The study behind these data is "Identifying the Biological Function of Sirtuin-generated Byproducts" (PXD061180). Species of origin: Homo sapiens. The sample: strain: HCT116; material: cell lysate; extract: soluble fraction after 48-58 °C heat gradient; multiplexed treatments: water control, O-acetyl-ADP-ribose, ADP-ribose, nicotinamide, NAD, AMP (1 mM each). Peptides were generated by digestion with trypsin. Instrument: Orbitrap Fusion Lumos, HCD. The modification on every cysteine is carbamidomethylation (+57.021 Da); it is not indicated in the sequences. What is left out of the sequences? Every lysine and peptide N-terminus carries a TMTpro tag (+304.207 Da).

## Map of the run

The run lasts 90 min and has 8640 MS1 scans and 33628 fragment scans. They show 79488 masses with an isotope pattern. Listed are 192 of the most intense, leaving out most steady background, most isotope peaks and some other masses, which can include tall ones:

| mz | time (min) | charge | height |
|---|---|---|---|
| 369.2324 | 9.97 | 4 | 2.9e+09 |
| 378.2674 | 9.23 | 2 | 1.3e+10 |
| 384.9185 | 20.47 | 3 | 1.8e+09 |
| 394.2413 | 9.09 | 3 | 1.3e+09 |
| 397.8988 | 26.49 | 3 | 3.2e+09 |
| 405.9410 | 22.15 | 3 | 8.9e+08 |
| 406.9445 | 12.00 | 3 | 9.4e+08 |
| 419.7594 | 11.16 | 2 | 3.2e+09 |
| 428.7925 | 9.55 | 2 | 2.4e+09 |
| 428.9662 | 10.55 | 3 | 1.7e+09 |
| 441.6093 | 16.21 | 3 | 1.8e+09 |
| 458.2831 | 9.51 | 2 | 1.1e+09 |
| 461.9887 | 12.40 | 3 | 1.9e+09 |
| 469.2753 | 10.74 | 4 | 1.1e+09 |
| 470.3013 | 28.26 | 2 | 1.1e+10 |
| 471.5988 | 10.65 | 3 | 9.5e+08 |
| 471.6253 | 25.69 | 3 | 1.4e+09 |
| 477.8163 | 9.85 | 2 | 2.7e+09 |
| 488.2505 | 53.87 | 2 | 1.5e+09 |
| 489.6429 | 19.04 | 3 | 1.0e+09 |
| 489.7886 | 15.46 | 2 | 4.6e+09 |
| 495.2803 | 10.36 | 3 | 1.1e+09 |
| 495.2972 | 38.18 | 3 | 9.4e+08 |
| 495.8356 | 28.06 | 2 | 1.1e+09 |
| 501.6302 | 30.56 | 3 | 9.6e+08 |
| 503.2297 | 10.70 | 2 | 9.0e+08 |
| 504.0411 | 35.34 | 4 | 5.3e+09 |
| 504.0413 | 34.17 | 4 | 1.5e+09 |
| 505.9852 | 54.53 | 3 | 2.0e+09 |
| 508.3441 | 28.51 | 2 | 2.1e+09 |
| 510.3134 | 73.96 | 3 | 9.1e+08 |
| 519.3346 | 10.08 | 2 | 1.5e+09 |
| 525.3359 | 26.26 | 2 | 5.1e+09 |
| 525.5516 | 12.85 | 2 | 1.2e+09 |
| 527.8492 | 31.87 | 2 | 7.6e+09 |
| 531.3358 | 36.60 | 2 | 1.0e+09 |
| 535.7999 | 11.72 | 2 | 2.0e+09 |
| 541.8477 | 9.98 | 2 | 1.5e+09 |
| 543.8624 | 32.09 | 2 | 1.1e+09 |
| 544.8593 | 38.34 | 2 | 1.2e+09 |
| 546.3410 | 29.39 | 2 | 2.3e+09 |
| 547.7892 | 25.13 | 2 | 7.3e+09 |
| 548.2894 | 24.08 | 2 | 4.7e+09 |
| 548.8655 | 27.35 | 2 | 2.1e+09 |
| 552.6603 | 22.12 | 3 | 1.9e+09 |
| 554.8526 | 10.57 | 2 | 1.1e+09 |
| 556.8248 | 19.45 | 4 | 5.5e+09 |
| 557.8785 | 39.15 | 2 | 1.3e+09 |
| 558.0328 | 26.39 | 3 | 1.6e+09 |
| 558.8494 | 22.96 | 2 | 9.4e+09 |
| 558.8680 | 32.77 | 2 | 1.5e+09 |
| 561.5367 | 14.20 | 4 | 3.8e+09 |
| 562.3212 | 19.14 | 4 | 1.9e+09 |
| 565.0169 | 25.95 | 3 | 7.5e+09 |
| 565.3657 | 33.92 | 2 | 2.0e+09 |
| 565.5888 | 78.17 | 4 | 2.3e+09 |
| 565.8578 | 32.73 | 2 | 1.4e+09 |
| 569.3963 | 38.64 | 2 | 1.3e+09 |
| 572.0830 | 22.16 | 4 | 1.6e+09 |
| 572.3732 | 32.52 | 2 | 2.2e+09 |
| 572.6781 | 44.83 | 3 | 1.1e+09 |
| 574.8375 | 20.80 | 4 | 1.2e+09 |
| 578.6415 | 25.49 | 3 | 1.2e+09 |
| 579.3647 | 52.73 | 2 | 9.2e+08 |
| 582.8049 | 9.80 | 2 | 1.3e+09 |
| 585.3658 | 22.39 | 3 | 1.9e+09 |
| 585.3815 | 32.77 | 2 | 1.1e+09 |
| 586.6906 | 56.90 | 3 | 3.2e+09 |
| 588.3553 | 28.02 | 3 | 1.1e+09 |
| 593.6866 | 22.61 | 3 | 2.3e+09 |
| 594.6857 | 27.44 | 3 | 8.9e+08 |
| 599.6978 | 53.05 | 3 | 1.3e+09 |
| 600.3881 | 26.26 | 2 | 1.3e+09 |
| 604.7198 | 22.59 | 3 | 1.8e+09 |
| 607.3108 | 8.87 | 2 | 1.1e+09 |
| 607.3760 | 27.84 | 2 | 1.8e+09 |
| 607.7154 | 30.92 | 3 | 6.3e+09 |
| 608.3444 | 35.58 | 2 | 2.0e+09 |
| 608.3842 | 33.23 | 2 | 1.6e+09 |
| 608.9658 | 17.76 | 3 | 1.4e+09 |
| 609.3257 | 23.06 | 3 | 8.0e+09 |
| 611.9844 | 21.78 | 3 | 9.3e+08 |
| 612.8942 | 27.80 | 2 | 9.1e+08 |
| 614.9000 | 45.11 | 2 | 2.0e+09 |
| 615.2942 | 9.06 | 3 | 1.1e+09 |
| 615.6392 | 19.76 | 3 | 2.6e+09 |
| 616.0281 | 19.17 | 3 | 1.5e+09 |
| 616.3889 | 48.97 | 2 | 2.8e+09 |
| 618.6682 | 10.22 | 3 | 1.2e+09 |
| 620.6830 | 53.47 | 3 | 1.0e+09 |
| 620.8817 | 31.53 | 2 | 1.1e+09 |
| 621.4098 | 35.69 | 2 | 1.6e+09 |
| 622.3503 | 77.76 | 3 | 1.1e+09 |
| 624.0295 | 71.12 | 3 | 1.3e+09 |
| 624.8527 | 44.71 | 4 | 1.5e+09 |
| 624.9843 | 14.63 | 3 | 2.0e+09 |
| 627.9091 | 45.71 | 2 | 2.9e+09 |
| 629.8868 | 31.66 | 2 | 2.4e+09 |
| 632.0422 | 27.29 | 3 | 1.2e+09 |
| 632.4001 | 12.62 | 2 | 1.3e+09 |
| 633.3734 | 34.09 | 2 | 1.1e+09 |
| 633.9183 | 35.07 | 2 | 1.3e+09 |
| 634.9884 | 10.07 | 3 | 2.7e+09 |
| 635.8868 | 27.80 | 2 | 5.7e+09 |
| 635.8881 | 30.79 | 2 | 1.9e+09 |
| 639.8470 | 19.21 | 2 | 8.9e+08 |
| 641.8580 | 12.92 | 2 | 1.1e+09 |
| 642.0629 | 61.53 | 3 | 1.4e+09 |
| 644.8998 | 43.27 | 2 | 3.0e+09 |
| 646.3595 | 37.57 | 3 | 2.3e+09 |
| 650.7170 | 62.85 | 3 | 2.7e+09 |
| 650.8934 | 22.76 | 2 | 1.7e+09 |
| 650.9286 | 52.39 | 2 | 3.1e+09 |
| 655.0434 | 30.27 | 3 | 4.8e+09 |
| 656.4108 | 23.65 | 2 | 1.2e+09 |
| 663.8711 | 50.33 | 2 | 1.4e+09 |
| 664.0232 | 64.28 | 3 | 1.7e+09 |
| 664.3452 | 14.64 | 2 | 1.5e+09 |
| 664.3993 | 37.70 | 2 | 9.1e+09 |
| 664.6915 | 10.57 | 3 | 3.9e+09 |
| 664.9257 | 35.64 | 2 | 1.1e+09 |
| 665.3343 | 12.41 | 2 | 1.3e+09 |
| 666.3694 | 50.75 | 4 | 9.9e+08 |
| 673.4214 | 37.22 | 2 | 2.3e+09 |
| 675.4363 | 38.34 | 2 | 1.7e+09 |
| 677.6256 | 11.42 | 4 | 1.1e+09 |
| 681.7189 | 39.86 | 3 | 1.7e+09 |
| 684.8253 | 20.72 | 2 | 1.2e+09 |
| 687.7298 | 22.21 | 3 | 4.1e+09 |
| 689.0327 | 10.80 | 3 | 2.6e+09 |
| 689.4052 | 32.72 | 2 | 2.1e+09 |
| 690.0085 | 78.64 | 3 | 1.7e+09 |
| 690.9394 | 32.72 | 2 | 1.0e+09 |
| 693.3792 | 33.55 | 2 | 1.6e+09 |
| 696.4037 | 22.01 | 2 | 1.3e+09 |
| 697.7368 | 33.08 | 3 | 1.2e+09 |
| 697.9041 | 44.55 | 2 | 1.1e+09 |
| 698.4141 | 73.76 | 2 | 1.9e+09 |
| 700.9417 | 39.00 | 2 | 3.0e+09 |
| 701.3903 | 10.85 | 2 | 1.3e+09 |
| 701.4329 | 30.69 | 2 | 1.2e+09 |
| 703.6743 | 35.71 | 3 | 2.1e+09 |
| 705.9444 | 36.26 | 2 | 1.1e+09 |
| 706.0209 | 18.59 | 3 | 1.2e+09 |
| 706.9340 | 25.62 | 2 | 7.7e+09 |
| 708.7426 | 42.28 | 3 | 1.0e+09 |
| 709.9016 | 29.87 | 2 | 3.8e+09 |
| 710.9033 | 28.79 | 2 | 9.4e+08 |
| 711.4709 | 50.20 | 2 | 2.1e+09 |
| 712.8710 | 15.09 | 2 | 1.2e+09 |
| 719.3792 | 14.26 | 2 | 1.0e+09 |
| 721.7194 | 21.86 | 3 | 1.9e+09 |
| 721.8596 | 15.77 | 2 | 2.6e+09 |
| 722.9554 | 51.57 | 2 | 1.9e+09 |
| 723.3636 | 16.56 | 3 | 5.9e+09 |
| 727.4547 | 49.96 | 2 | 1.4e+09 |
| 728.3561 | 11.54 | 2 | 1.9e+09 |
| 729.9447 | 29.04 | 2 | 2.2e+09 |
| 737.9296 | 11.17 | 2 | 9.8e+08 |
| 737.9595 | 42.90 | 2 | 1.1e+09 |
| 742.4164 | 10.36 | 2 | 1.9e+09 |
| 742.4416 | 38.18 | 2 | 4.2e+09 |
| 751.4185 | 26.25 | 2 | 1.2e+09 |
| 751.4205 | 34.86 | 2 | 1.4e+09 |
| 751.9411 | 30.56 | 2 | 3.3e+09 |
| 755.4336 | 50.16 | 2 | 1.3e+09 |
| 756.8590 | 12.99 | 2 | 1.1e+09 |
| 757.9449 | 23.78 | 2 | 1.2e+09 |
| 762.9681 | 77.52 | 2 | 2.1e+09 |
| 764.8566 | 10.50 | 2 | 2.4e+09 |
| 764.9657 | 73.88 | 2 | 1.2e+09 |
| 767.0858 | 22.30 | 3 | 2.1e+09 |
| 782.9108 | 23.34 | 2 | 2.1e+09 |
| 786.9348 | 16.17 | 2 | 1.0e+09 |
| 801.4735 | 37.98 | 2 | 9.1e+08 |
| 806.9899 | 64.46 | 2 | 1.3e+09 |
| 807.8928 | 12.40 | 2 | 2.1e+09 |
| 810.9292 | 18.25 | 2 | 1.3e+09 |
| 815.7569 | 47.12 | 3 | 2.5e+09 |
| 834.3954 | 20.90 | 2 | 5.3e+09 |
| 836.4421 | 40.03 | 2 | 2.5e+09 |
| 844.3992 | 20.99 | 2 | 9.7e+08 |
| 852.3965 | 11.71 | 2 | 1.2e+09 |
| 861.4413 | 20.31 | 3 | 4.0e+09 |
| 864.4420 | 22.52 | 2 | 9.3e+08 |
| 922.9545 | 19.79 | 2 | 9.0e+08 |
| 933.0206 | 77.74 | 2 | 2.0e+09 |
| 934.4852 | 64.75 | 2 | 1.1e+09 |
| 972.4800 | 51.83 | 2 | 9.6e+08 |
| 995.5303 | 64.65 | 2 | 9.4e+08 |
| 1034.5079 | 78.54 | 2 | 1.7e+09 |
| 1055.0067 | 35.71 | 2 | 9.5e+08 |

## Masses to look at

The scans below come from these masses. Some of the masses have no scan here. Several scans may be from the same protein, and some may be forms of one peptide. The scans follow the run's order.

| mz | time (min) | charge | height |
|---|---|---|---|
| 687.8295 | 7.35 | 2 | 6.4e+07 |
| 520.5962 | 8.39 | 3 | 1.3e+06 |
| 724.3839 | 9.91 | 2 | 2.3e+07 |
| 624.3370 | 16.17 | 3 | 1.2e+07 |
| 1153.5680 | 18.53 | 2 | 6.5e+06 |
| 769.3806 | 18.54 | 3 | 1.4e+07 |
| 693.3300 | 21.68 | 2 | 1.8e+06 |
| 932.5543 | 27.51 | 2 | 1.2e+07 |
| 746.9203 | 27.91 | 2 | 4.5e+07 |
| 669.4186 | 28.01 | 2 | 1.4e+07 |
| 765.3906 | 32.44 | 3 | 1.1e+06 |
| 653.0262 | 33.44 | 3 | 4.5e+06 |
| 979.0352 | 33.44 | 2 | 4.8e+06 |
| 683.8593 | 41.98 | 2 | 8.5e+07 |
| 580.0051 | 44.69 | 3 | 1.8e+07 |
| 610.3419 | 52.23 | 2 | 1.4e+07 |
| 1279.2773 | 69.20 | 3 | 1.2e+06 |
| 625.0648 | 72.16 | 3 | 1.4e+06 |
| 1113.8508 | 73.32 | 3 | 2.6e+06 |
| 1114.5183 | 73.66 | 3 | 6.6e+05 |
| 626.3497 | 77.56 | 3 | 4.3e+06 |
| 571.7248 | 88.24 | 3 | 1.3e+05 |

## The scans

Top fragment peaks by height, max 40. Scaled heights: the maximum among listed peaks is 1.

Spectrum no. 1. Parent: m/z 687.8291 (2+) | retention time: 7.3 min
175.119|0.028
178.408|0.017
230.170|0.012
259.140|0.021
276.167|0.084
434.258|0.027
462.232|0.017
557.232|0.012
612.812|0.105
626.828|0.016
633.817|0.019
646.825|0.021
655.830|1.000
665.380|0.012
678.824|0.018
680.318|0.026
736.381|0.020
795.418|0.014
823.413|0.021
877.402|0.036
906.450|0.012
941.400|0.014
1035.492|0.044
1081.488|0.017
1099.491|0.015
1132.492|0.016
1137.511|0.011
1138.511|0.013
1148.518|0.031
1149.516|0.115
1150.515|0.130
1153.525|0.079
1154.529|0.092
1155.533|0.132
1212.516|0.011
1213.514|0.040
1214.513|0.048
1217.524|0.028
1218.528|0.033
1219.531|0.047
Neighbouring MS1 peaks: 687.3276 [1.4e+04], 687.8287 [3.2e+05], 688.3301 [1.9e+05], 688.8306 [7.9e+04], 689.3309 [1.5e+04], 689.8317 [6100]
Peak labels: y1 175.119, y2 276.167, y8 941.400, b1 434.258, b4 736.381, b5 823.413, b7 1099.491, y2-NH3 259.140, y8-CH4SO 877.402, b6-CH4SO 906.450, b7-CH4SO 1035.492, b7-H2O 1081.488, a5 795.418, parent-CH4SO++ 655.830, parent-H2O++ 678.824
Candidate: ESTNSM[Oxidation]ETR [0.90]
Source protein: Prefoldin subunit 3 (VBP1, P61758)

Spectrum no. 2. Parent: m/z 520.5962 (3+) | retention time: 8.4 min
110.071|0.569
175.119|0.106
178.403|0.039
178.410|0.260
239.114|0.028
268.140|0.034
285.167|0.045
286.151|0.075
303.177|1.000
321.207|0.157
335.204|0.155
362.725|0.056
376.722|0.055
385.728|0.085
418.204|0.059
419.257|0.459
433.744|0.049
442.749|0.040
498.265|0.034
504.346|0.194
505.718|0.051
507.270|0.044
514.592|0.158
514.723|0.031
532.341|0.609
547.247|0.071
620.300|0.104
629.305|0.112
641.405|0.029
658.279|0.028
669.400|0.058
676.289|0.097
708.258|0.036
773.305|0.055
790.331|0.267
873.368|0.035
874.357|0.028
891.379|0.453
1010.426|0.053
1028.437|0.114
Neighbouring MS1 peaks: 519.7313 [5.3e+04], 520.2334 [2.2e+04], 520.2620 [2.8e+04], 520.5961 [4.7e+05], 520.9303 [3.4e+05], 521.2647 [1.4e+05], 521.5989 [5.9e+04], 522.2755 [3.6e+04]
Peak labels: y1 175.119, y2 303.177, y3 418.204, y4 547.247, y5 676.289, y6 790.331, y7 891.379, y8 1028.437, y8++ 514.723, b1 419.257, b2 532.341, b3 669.400, b3++ 335.204, b4++ 385.728, b5++ 442.749, b6++ 507.270, b8++ 629.305, y2-H2O 285.167, y2-NH3 286.151, y5-H2O 658.279, y6-NH3 773.305, y7-H2O 873.368, y7-NH3 874.357, y8-H2O 1010.426, y8-H2O++ 505.718, b4-H2O++ 376.722, b5-H2O++ 433.744, b6-H2O++ 498.265, b8-H2O++ 620.300, a2 504.346, a3 641.405, parent-H2O+++ 514.592, int(HT) 239.114, Imm-H 110.071
Candidate: NIHTNEEDQR [0.99]
Source protein: Glutamate-rich protein 5 (ERICH5, Q6P6B1)

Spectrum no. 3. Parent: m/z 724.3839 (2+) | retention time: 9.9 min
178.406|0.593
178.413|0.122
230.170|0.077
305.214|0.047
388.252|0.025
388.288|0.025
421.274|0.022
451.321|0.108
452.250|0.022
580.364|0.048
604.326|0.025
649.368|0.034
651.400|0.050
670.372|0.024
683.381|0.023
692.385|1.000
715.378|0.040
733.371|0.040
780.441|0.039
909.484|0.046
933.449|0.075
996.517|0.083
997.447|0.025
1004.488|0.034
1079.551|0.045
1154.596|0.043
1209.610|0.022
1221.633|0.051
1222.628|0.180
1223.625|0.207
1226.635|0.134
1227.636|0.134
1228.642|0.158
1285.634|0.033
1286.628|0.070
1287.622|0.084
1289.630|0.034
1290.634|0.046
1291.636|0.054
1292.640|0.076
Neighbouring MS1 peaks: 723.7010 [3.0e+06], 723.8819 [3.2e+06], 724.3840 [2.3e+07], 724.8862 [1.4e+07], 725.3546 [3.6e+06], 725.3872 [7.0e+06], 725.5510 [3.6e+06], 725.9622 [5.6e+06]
Peak labels: y1 451.321, y2 580.364, y3 651.400, y4 780.441, y5 909.484, y6 996.517, b1 452.250, b6 997.447, b3-CH4SO 604.326, b4-CH4SO 733.371, b6-CH4SO 933.449, parent-CH4SO++ 692.385, parent-H2O++ 715.378, cleaved tag 305.214
Candidate: M[Oxidation]SEEAEK [0.90]
Source protein: Protein FAM177A1 (FAM177A1, Q8N128)

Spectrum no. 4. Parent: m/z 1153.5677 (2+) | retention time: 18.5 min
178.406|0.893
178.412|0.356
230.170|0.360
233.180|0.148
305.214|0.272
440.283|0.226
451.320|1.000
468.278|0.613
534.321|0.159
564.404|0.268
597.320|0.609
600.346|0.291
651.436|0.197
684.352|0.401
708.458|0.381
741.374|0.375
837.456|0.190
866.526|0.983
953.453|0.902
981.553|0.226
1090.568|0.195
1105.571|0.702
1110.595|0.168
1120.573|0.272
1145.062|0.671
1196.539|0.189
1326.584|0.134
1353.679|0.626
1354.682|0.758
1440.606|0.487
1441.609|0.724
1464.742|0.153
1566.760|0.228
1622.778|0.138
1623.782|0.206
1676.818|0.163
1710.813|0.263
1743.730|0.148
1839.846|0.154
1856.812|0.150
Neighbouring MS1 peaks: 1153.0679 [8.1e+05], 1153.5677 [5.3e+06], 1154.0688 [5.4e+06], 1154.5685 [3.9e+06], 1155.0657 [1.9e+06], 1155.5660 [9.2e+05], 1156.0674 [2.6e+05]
Peak labels: y1 451.320, y2 564.404, y3 651.436, y4 708.458, y6 866.526, y7 981.553, y8 1110.595, y11 1353.679, y14 1622.778, b1 468.278, b2 597.320, b3 684.352, b4 741.374, b6 953.453, b9 1196.539, b11 1440.606, a1 440.283, parent-NH3++ 1145.062, cleaved tag 305.214, y11 isotope 1354.682, b11 isotope 1441.609, y14 isotope 1623.782
Candidate: YESGPDGGEEDGTGSLK [0.99]
Source protein: Isoform N of Kinesin light chain 1 (KLC1, Q07866-6)

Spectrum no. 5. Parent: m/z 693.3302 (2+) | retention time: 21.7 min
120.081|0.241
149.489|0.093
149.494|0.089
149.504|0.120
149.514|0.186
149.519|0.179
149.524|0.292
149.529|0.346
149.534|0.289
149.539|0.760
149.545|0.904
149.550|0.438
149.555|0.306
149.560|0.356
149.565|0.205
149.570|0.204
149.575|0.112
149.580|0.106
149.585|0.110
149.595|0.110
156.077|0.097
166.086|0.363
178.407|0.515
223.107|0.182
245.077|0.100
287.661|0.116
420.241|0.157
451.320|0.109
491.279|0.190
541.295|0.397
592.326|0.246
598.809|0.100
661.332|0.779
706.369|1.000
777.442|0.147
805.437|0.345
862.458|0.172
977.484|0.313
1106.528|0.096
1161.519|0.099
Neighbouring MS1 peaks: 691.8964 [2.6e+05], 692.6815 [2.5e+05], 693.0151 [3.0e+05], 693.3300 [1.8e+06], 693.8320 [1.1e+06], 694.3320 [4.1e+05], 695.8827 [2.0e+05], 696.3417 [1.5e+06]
Peak labels: y1 166.086, y2 223.107, b1 420.241, b2 491.279, b3 592.326, b4 706.369, b5 805.437, b6 862.458, b7 977.484, b8 1106.528, a5 777.442, Imm-F 120.081
Candidate: DATNVGDEGGF [0.99]
Source protein: Alpha-enolase (ENO1, P06733) (or a close relative)

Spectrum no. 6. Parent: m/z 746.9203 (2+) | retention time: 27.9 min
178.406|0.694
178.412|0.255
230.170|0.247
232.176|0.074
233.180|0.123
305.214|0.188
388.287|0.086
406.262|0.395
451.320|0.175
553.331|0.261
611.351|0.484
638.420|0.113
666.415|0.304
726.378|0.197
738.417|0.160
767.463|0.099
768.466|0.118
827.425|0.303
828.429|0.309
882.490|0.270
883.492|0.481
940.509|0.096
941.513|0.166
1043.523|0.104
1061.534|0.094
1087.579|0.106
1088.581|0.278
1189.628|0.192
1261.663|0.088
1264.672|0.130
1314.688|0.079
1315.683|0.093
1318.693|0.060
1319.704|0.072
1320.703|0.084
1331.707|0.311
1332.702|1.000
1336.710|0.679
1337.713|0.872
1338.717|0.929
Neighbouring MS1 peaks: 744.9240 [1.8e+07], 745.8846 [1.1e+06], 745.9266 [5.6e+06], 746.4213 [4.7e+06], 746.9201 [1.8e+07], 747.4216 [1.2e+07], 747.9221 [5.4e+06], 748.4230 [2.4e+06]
Peak labels: y1 451.320, y2 611.351, y4 827.425, y5 940.509, y6 1087.579, b1 406.262, b2 553.331, b3 666.415, b5 882.490, a3 638.420, cleaved tag 305.214, y4 isotope 828.429
Candidate: TFISECK [0.75]
Source protein: Mucolipin-3 (MCOLN3, Q8TDD5), if the peptide is right

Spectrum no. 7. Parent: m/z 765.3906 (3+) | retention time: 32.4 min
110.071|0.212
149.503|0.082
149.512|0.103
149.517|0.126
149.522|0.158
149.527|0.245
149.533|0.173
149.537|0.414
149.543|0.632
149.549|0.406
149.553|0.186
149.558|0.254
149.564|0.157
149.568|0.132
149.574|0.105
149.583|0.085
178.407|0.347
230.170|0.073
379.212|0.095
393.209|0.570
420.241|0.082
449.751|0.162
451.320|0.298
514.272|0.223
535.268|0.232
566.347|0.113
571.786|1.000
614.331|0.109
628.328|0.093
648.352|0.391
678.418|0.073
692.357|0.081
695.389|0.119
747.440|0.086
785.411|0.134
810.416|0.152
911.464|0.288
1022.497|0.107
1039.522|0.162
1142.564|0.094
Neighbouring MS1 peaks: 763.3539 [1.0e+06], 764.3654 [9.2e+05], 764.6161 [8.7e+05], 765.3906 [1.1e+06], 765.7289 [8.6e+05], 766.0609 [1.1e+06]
Peak labels: y1 451.320, y2 566.347, y3 695.389, y4 810.416, y5 911.464, y6 1039.522, b1 420.241, b2 535.268, b3 648.352, b4 785.411, b4++ 393.209, b5++ 449.751, b6++ 514.272, b7 1142.564, b7++ 571.786, b8++ 628.328, b9++ 692.357, y6-NH3 1022.497, Imm-H 110.071
Candidate: N[Deamidated]DLHLEDIQTDEDK [0.99]
Source protein: Centrosomal protein of 97 kDa (CEP97, Q8IW35)

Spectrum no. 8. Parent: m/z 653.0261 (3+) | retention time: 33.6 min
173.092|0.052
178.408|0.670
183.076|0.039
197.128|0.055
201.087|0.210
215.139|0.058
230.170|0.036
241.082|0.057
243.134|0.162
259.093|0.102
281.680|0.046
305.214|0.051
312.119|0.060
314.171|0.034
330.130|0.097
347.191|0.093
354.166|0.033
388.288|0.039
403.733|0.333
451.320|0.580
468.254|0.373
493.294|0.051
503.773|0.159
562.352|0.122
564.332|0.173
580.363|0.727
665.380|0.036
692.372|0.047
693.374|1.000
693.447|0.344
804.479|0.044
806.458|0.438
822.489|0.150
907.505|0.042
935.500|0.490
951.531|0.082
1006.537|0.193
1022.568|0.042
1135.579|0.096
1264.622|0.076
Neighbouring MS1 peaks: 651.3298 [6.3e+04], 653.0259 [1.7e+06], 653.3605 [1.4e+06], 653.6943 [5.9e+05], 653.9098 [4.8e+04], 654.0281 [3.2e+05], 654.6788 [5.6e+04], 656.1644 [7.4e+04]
Peak labels: y1 451.320, y2 580.363, y3 693.447, y4 822.489, y5 951.531, y6 1022.568, b2 493.294, b3 564.332, b4 693.374, b5 806.458, b6 935.500, b7 1006.537, b8 1135.579, b9 1264.622, y2-H2O 562.352, y2-H2O++ 281.680, y4-H2O 804.479, a4 665.380, a6 907.505, int(TA) 173.092, int(AE-H2O) 183.076, int(AE) 201.087, int(EL-CO) 215.139, int(EE-H2O) 241.082, int(EL) 243.134, int(EE) 259.093, int(EAE-H2O) 312.119, int(AEL) 314.171, int(EAE) 330.130, cleaved tag 305.214
Candidate: STAELEAEELEK [0.99]
Source protein: Targeting protein for Xklp2 (TPX2, Q9ULW0)

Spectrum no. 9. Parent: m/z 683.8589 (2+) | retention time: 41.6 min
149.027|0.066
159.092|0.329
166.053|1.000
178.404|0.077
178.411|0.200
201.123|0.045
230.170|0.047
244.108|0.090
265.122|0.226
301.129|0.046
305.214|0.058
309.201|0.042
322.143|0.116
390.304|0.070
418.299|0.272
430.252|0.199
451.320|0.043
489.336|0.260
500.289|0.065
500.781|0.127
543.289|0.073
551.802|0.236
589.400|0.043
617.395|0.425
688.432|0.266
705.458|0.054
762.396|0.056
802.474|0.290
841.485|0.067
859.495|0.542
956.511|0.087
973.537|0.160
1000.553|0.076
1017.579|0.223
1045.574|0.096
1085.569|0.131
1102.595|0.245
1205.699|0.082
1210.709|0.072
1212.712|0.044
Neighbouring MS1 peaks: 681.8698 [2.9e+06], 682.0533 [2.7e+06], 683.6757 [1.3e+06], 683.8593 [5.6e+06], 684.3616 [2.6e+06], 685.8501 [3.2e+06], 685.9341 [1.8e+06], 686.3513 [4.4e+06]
Peak labels: y1 166.053, y2 265.122, y3 322.143, b1 418.299, b2 489.336, b3 617.395, b4 688.432, b5 802.474, b6 859.495, b7 1045.574, b8 1102.595, y2-CH4SO 201.123, b6-H2O 841.485, b8-NH3 1085.569, a1 390.304, a3 589.400, a7 1017.579, int(GW) 244.108, int(GWG) 301.129, Imm-W 159.092, cleaved tag 305.214
Candidate: LAQANGWGVM[Oxidation] [0.99]
Source protein: Alpha-enolase (ENO1, P06733)

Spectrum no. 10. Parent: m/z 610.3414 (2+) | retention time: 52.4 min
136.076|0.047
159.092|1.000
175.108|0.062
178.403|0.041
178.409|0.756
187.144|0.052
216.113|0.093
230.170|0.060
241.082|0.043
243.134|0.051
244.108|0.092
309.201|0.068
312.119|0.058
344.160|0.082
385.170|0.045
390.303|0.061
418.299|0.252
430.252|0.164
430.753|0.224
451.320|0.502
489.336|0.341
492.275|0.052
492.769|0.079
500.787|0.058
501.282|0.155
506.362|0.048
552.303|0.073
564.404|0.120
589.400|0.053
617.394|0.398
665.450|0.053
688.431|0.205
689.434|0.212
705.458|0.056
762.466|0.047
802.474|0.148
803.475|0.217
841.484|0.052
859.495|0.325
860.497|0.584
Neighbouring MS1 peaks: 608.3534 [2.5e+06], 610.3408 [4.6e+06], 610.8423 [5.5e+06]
Compared with scan 9, the neutral mass is about 147.03 Da lighter. The peaks in common include scan 9's b1, b2, b3, b4, b5 and b6. Shifted by that mass: that scan's y3 to 175.108 (y2 here).
Peak labels: y2 175.108, b1 418.299, b2 489.336, b3 617.394, b4 688.431, b5 802.474, b6 859.495, b6-H2O 841.484, a1 390.303, a3 589.400, int(GW-CO) 216.113, int(GW) 244.108, Imm-W 159.092
Candidate: LAQANGWGV [0.99]
Source protein: Alpha-enolase (ENO1, P06733)

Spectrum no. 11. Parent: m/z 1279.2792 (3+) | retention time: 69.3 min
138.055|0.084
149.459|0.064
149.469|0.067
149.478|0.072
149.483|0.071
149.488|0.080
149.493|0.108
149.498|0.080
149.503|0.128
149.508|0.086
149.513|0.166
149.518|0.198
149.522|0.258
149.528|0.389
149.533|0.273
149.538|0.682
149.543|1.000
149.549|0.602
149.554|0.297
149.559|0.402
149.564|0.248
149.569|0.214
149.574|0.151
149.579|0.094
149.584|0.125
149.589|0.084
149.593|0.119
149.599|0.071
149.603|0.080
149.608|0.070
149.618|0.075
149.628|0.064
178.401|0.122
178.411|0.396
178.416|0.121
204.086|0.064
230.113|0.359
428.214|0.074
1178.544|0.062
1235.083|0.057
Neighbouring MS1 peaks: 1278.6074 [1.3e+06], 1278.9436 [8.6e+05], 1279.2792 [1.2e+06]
Peak labels: y2 230.113, y4 428.214, b9 1178.544
Candidate: DDQGSTVGNGDQHPLGLDEDLLGPGVAEGEGAPTPN isolated at M+3 [0.55] / FLQAGWTACGAVDMNEFYHCFLPAEERRR [0.10]
Another sequence also explains some of the peaks.
Source protein: Phosphatidylserine synthase 2 (PTDSS2, Q9BVG9), if the peptide is right

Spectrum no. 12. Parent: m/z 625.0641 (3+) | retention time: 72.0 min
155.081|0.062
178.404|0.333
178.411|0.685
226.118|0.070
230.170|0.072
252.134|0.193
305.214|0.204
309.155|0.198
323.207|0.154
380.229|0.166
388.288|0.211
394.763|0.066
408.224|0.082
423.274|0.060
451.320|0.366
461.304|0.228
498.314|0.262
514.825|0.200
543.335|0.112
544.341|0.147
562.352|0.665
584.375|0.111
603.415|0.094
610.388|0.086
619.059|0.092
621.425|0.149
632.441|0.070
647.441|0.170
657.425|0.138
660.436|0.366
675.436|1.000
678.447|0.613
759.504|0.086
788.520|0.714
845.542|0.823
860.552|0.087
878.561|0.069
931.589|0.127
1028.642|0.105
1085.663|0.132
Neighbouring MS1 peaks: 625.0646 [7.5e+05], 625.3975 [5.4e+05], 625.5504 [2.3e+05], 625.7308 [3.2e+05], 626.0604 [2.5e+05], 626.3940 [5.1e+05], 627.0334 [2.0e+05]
Peak labels: y1 451.320, y3 675.436, y4 788.520, y4++ 394.763, y5 845.542, y5++ 423.274, b3 1028.642, b3++ 514.825, b4 1085.663, b4++ 543.335, y3-H2O 657.425, parent-H2O+++ 619.059, cleaved tag 305.214
Candidate: KYQGLE[Dehydrated]IK [0.75] / KYQGLIE[Dehydrated]K [0.10]
Two adjacent residues could be the other way round.
Source protein: Targeting protein for Xklp2 (TPX2, Q9ULW0), if the peptide is right

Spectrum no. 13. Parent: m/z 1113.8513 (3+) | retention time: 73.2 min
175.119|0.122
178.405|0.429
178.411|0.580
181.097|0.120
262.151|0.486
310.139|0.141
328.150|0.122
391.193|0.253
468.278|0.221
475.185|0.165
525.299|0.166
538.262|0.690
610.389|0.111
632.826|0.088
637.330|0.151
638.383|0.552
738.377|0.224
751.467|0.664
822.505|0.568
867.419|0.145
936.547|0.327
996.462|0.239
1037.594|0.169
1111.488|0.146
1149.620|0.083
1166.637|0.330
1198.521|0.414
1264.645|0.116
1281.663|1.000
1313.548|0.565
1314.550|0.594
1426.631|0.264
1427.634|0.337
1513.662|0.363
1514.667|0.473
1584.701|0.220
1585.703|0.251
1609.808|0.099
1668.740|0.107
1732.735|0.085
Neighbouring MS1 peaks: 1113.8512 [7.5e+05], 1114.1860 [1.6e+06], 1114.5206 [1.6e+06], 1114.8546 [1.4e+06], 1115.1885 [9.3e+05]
Peak labels: y1 175.119, y2 262.151, y3 391.193, y4 538.262, y5 637.330, y6 738.377, y7 867.419, y8 996.462, y9 1111.488, y10 1198.521, y11 1313.548, y12 1426.631, y13 1513.662, y14 1584.701, b1 468.278, b2 525.299, b3 638.383, b4 751.467, b5 822.505, b6 936.547, b7 1037.594, b8 1166.637, b9 1281.663, y26-H2O++ 1427.634, b8-NH3 1149.620, b9-NH3 1264.645, a3 610.389, int(PTE-H2O) 310.139, int(PTE) 328.150, int(PTEM[Oxidation]) 475.185, y11 isotope 1314.550, y13 isotope 1514.667, y14 isotope 1585.703
Candidate: YGLLANTEDPTEM[Oxidation]ASLDSDEETVFESR [0.99]
Source protein: Protein FAM174C (FAM174C, Q9BVV8)

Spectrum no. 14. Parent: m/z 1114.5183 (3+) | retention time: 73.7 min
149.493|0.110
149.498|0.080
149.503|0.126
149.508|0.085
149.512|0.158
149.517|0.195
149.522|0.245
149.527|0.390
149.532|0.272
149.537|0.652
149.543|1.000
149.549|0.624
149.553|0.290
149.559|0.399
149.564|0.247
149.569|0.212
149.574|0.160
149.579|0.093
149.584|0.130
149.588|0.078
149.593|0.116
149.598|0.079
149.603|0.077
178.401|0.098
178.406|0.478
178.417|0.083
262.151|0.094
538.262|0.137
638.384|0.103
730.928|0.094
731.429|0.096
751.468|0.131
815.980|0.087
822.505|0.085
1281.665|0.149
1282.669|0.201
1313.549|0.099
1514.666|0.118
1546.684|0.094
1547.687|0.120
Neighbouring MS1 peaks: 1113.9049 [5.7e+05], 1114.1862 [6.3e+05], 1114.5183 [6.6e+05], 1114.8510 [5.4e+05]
Peak labels: y2 262.151, y4 538.262, y11 1313.549, b3 638.384, b4 751.468, b5 822.505, b9 1281.665, b9 isotope 1282.669
Candidate: YGLLANTEDPTEM[Oxidation]ASLDSDEETVFESR isolated at M+2 [0.85]
Source protein: Protein FAM174C (FAM174C, Q9BVV8)

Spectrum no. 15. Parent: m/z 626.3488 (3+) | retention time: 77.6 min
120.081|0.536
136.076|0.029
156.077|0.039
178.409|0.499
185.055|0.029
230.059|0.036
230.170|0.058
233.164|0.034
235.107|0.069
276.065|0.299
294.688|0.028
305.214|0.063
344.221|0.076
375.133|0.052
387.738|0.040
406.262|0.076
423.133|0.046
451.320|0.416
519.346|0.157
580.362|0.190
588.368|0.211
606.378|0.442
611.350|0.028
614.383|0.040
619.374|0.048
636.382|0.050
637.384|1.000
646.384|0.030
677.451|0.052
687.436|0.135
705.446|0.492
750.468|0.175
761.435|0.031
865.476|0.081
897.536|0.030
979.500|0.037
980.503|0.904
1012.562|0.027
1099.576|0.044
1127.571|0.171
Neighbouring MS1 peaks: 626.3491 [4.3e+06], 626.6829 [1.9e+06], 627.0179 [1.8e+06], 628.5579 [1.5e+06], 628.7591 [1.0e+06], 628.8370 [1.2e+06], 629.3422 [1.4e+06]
Peak labels: y1 451.320, y2 580.362, y3 637.384, y4 750.468, y5 897.536, y6 1012.562, b1 406.262, b2 519.346, b3 606.378, b4 705.446, b5 865.476, b6 980.503, b7 1127.571, y3-H2O 619.374, b3-H2O 588.368, b4-H2O 687.436, a4 677.451, a7 1099.576, int(CD) 276.065, int(VCD) 375.133, int(CDF) 423.133, Imm-F 120.081, cleaved tag 305.214
Candidate: TLSVCDFLGEK [0.99]
Source protein: Protein FAM177A1 (FAM177A1, Q8N128)

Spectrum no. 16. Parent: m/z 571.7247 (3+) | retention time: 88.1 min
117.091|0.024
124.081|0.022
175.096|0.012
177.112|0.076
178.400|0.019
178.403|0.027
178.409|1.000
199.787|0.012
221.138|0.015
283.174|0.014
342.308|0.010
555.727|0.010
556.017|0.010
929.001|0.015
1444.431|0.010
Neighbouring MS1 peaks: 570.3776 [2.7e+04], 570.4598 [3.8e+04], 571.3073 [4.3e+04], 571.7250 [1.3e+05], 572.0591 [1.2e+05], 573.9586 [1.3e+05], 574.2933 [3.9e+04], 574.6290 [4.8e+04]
Peak labels: none
Candidate: no peptide assigned

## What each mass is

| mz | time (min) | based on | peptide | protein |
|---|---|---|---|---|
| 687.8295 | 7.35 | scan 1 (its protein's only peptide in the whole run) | ESTNSM[Oxidation]ETR | VBP1 (rests on one peptide) |
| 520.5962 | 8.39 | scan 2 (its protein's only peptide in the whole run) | NIHTNEEDQR | ERICH5 (rests on one peptide) |
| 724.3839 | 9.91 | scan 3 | M[Oxidation]SEEAEK | FAM177A1 |
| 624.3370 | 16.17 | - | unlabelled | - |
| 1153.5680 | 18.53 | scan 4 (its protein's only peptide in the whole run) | YESGPDGGEEDGTGSLK | KLC1 (rests on one peptide) |
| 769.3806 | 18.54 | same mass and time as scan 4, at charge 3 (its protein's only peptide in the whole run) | YESGPDGGEEDGTGSLK | KLC1 (rests on one peptide) |
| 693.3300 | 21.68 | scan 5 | DATNVGDEGGF | ENO1 (or a close relative) |
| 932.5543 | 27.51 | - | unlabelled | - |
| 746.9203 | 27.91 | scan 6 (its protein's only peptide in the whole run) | TFISECK (uncertain) | MCOLN3, if the peptide is right (rests on one peptide) |
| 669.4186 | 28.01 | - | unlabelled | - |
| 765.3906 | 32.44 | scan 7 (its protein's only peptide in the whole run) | N[Deamidated]DLHLEDIQTDEDK | CEP97 (rests on one peptide) |
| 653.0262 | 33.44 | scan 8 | STAELEAEELEK | TPX2 |
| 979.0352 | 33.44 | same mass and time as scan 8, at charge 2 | STAELEAEELEK | TPX2 |
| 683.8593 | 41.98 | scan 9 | LAQANGWGVM[Oxidation] | ENO1 |
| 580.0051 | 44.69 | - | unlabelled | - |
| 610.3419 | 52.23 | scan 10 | LAQANGWGV | ENO1 |
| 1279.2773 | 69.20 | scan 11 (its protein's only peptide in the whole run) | DDQGSTVGNGDQHPLGLDEDLLGPGVAEGEGAPTPN isolated at M+3 (uncertain) | PTDSS2, if the peptide is right (rests on one peptide) |
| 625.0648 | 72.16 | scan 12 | KYQGLE[Dehydrated]IK (uncertain) | TPX2, if the peptide is right |
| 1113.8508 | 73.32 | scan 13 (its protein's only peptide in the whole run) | YGLLANTEDPTEM[Oxidation]ASLDSDEETVFESR | FAM174C (rests on one peptide) |
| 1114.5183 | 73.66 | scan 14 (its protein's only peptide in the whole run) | YGLLANTEDPTEM[Oxidation]ASLDSDEETVFESR isolated at M+2 | FAM174C (rests on one peptide) |
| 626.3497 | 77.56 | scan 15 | TLSVCDFLGEK | FAM177A1 |
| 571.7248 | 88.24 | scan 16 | unlabelled | - |

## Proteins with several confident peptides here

- Scans 3 and 15: 2 peptides of Protein FAM177A1 (FAM177A1, Q8N128). These scans cover residues 110-120 and 155-161 of its 213 residues.
- Scans 5, 9 and 10: 3 peptides of Alpha-enolase (ENO1, P06733). These scans cover residues 203-213 and 359-368 of its 434 residues. 1 of the peptides could also come from a close relative.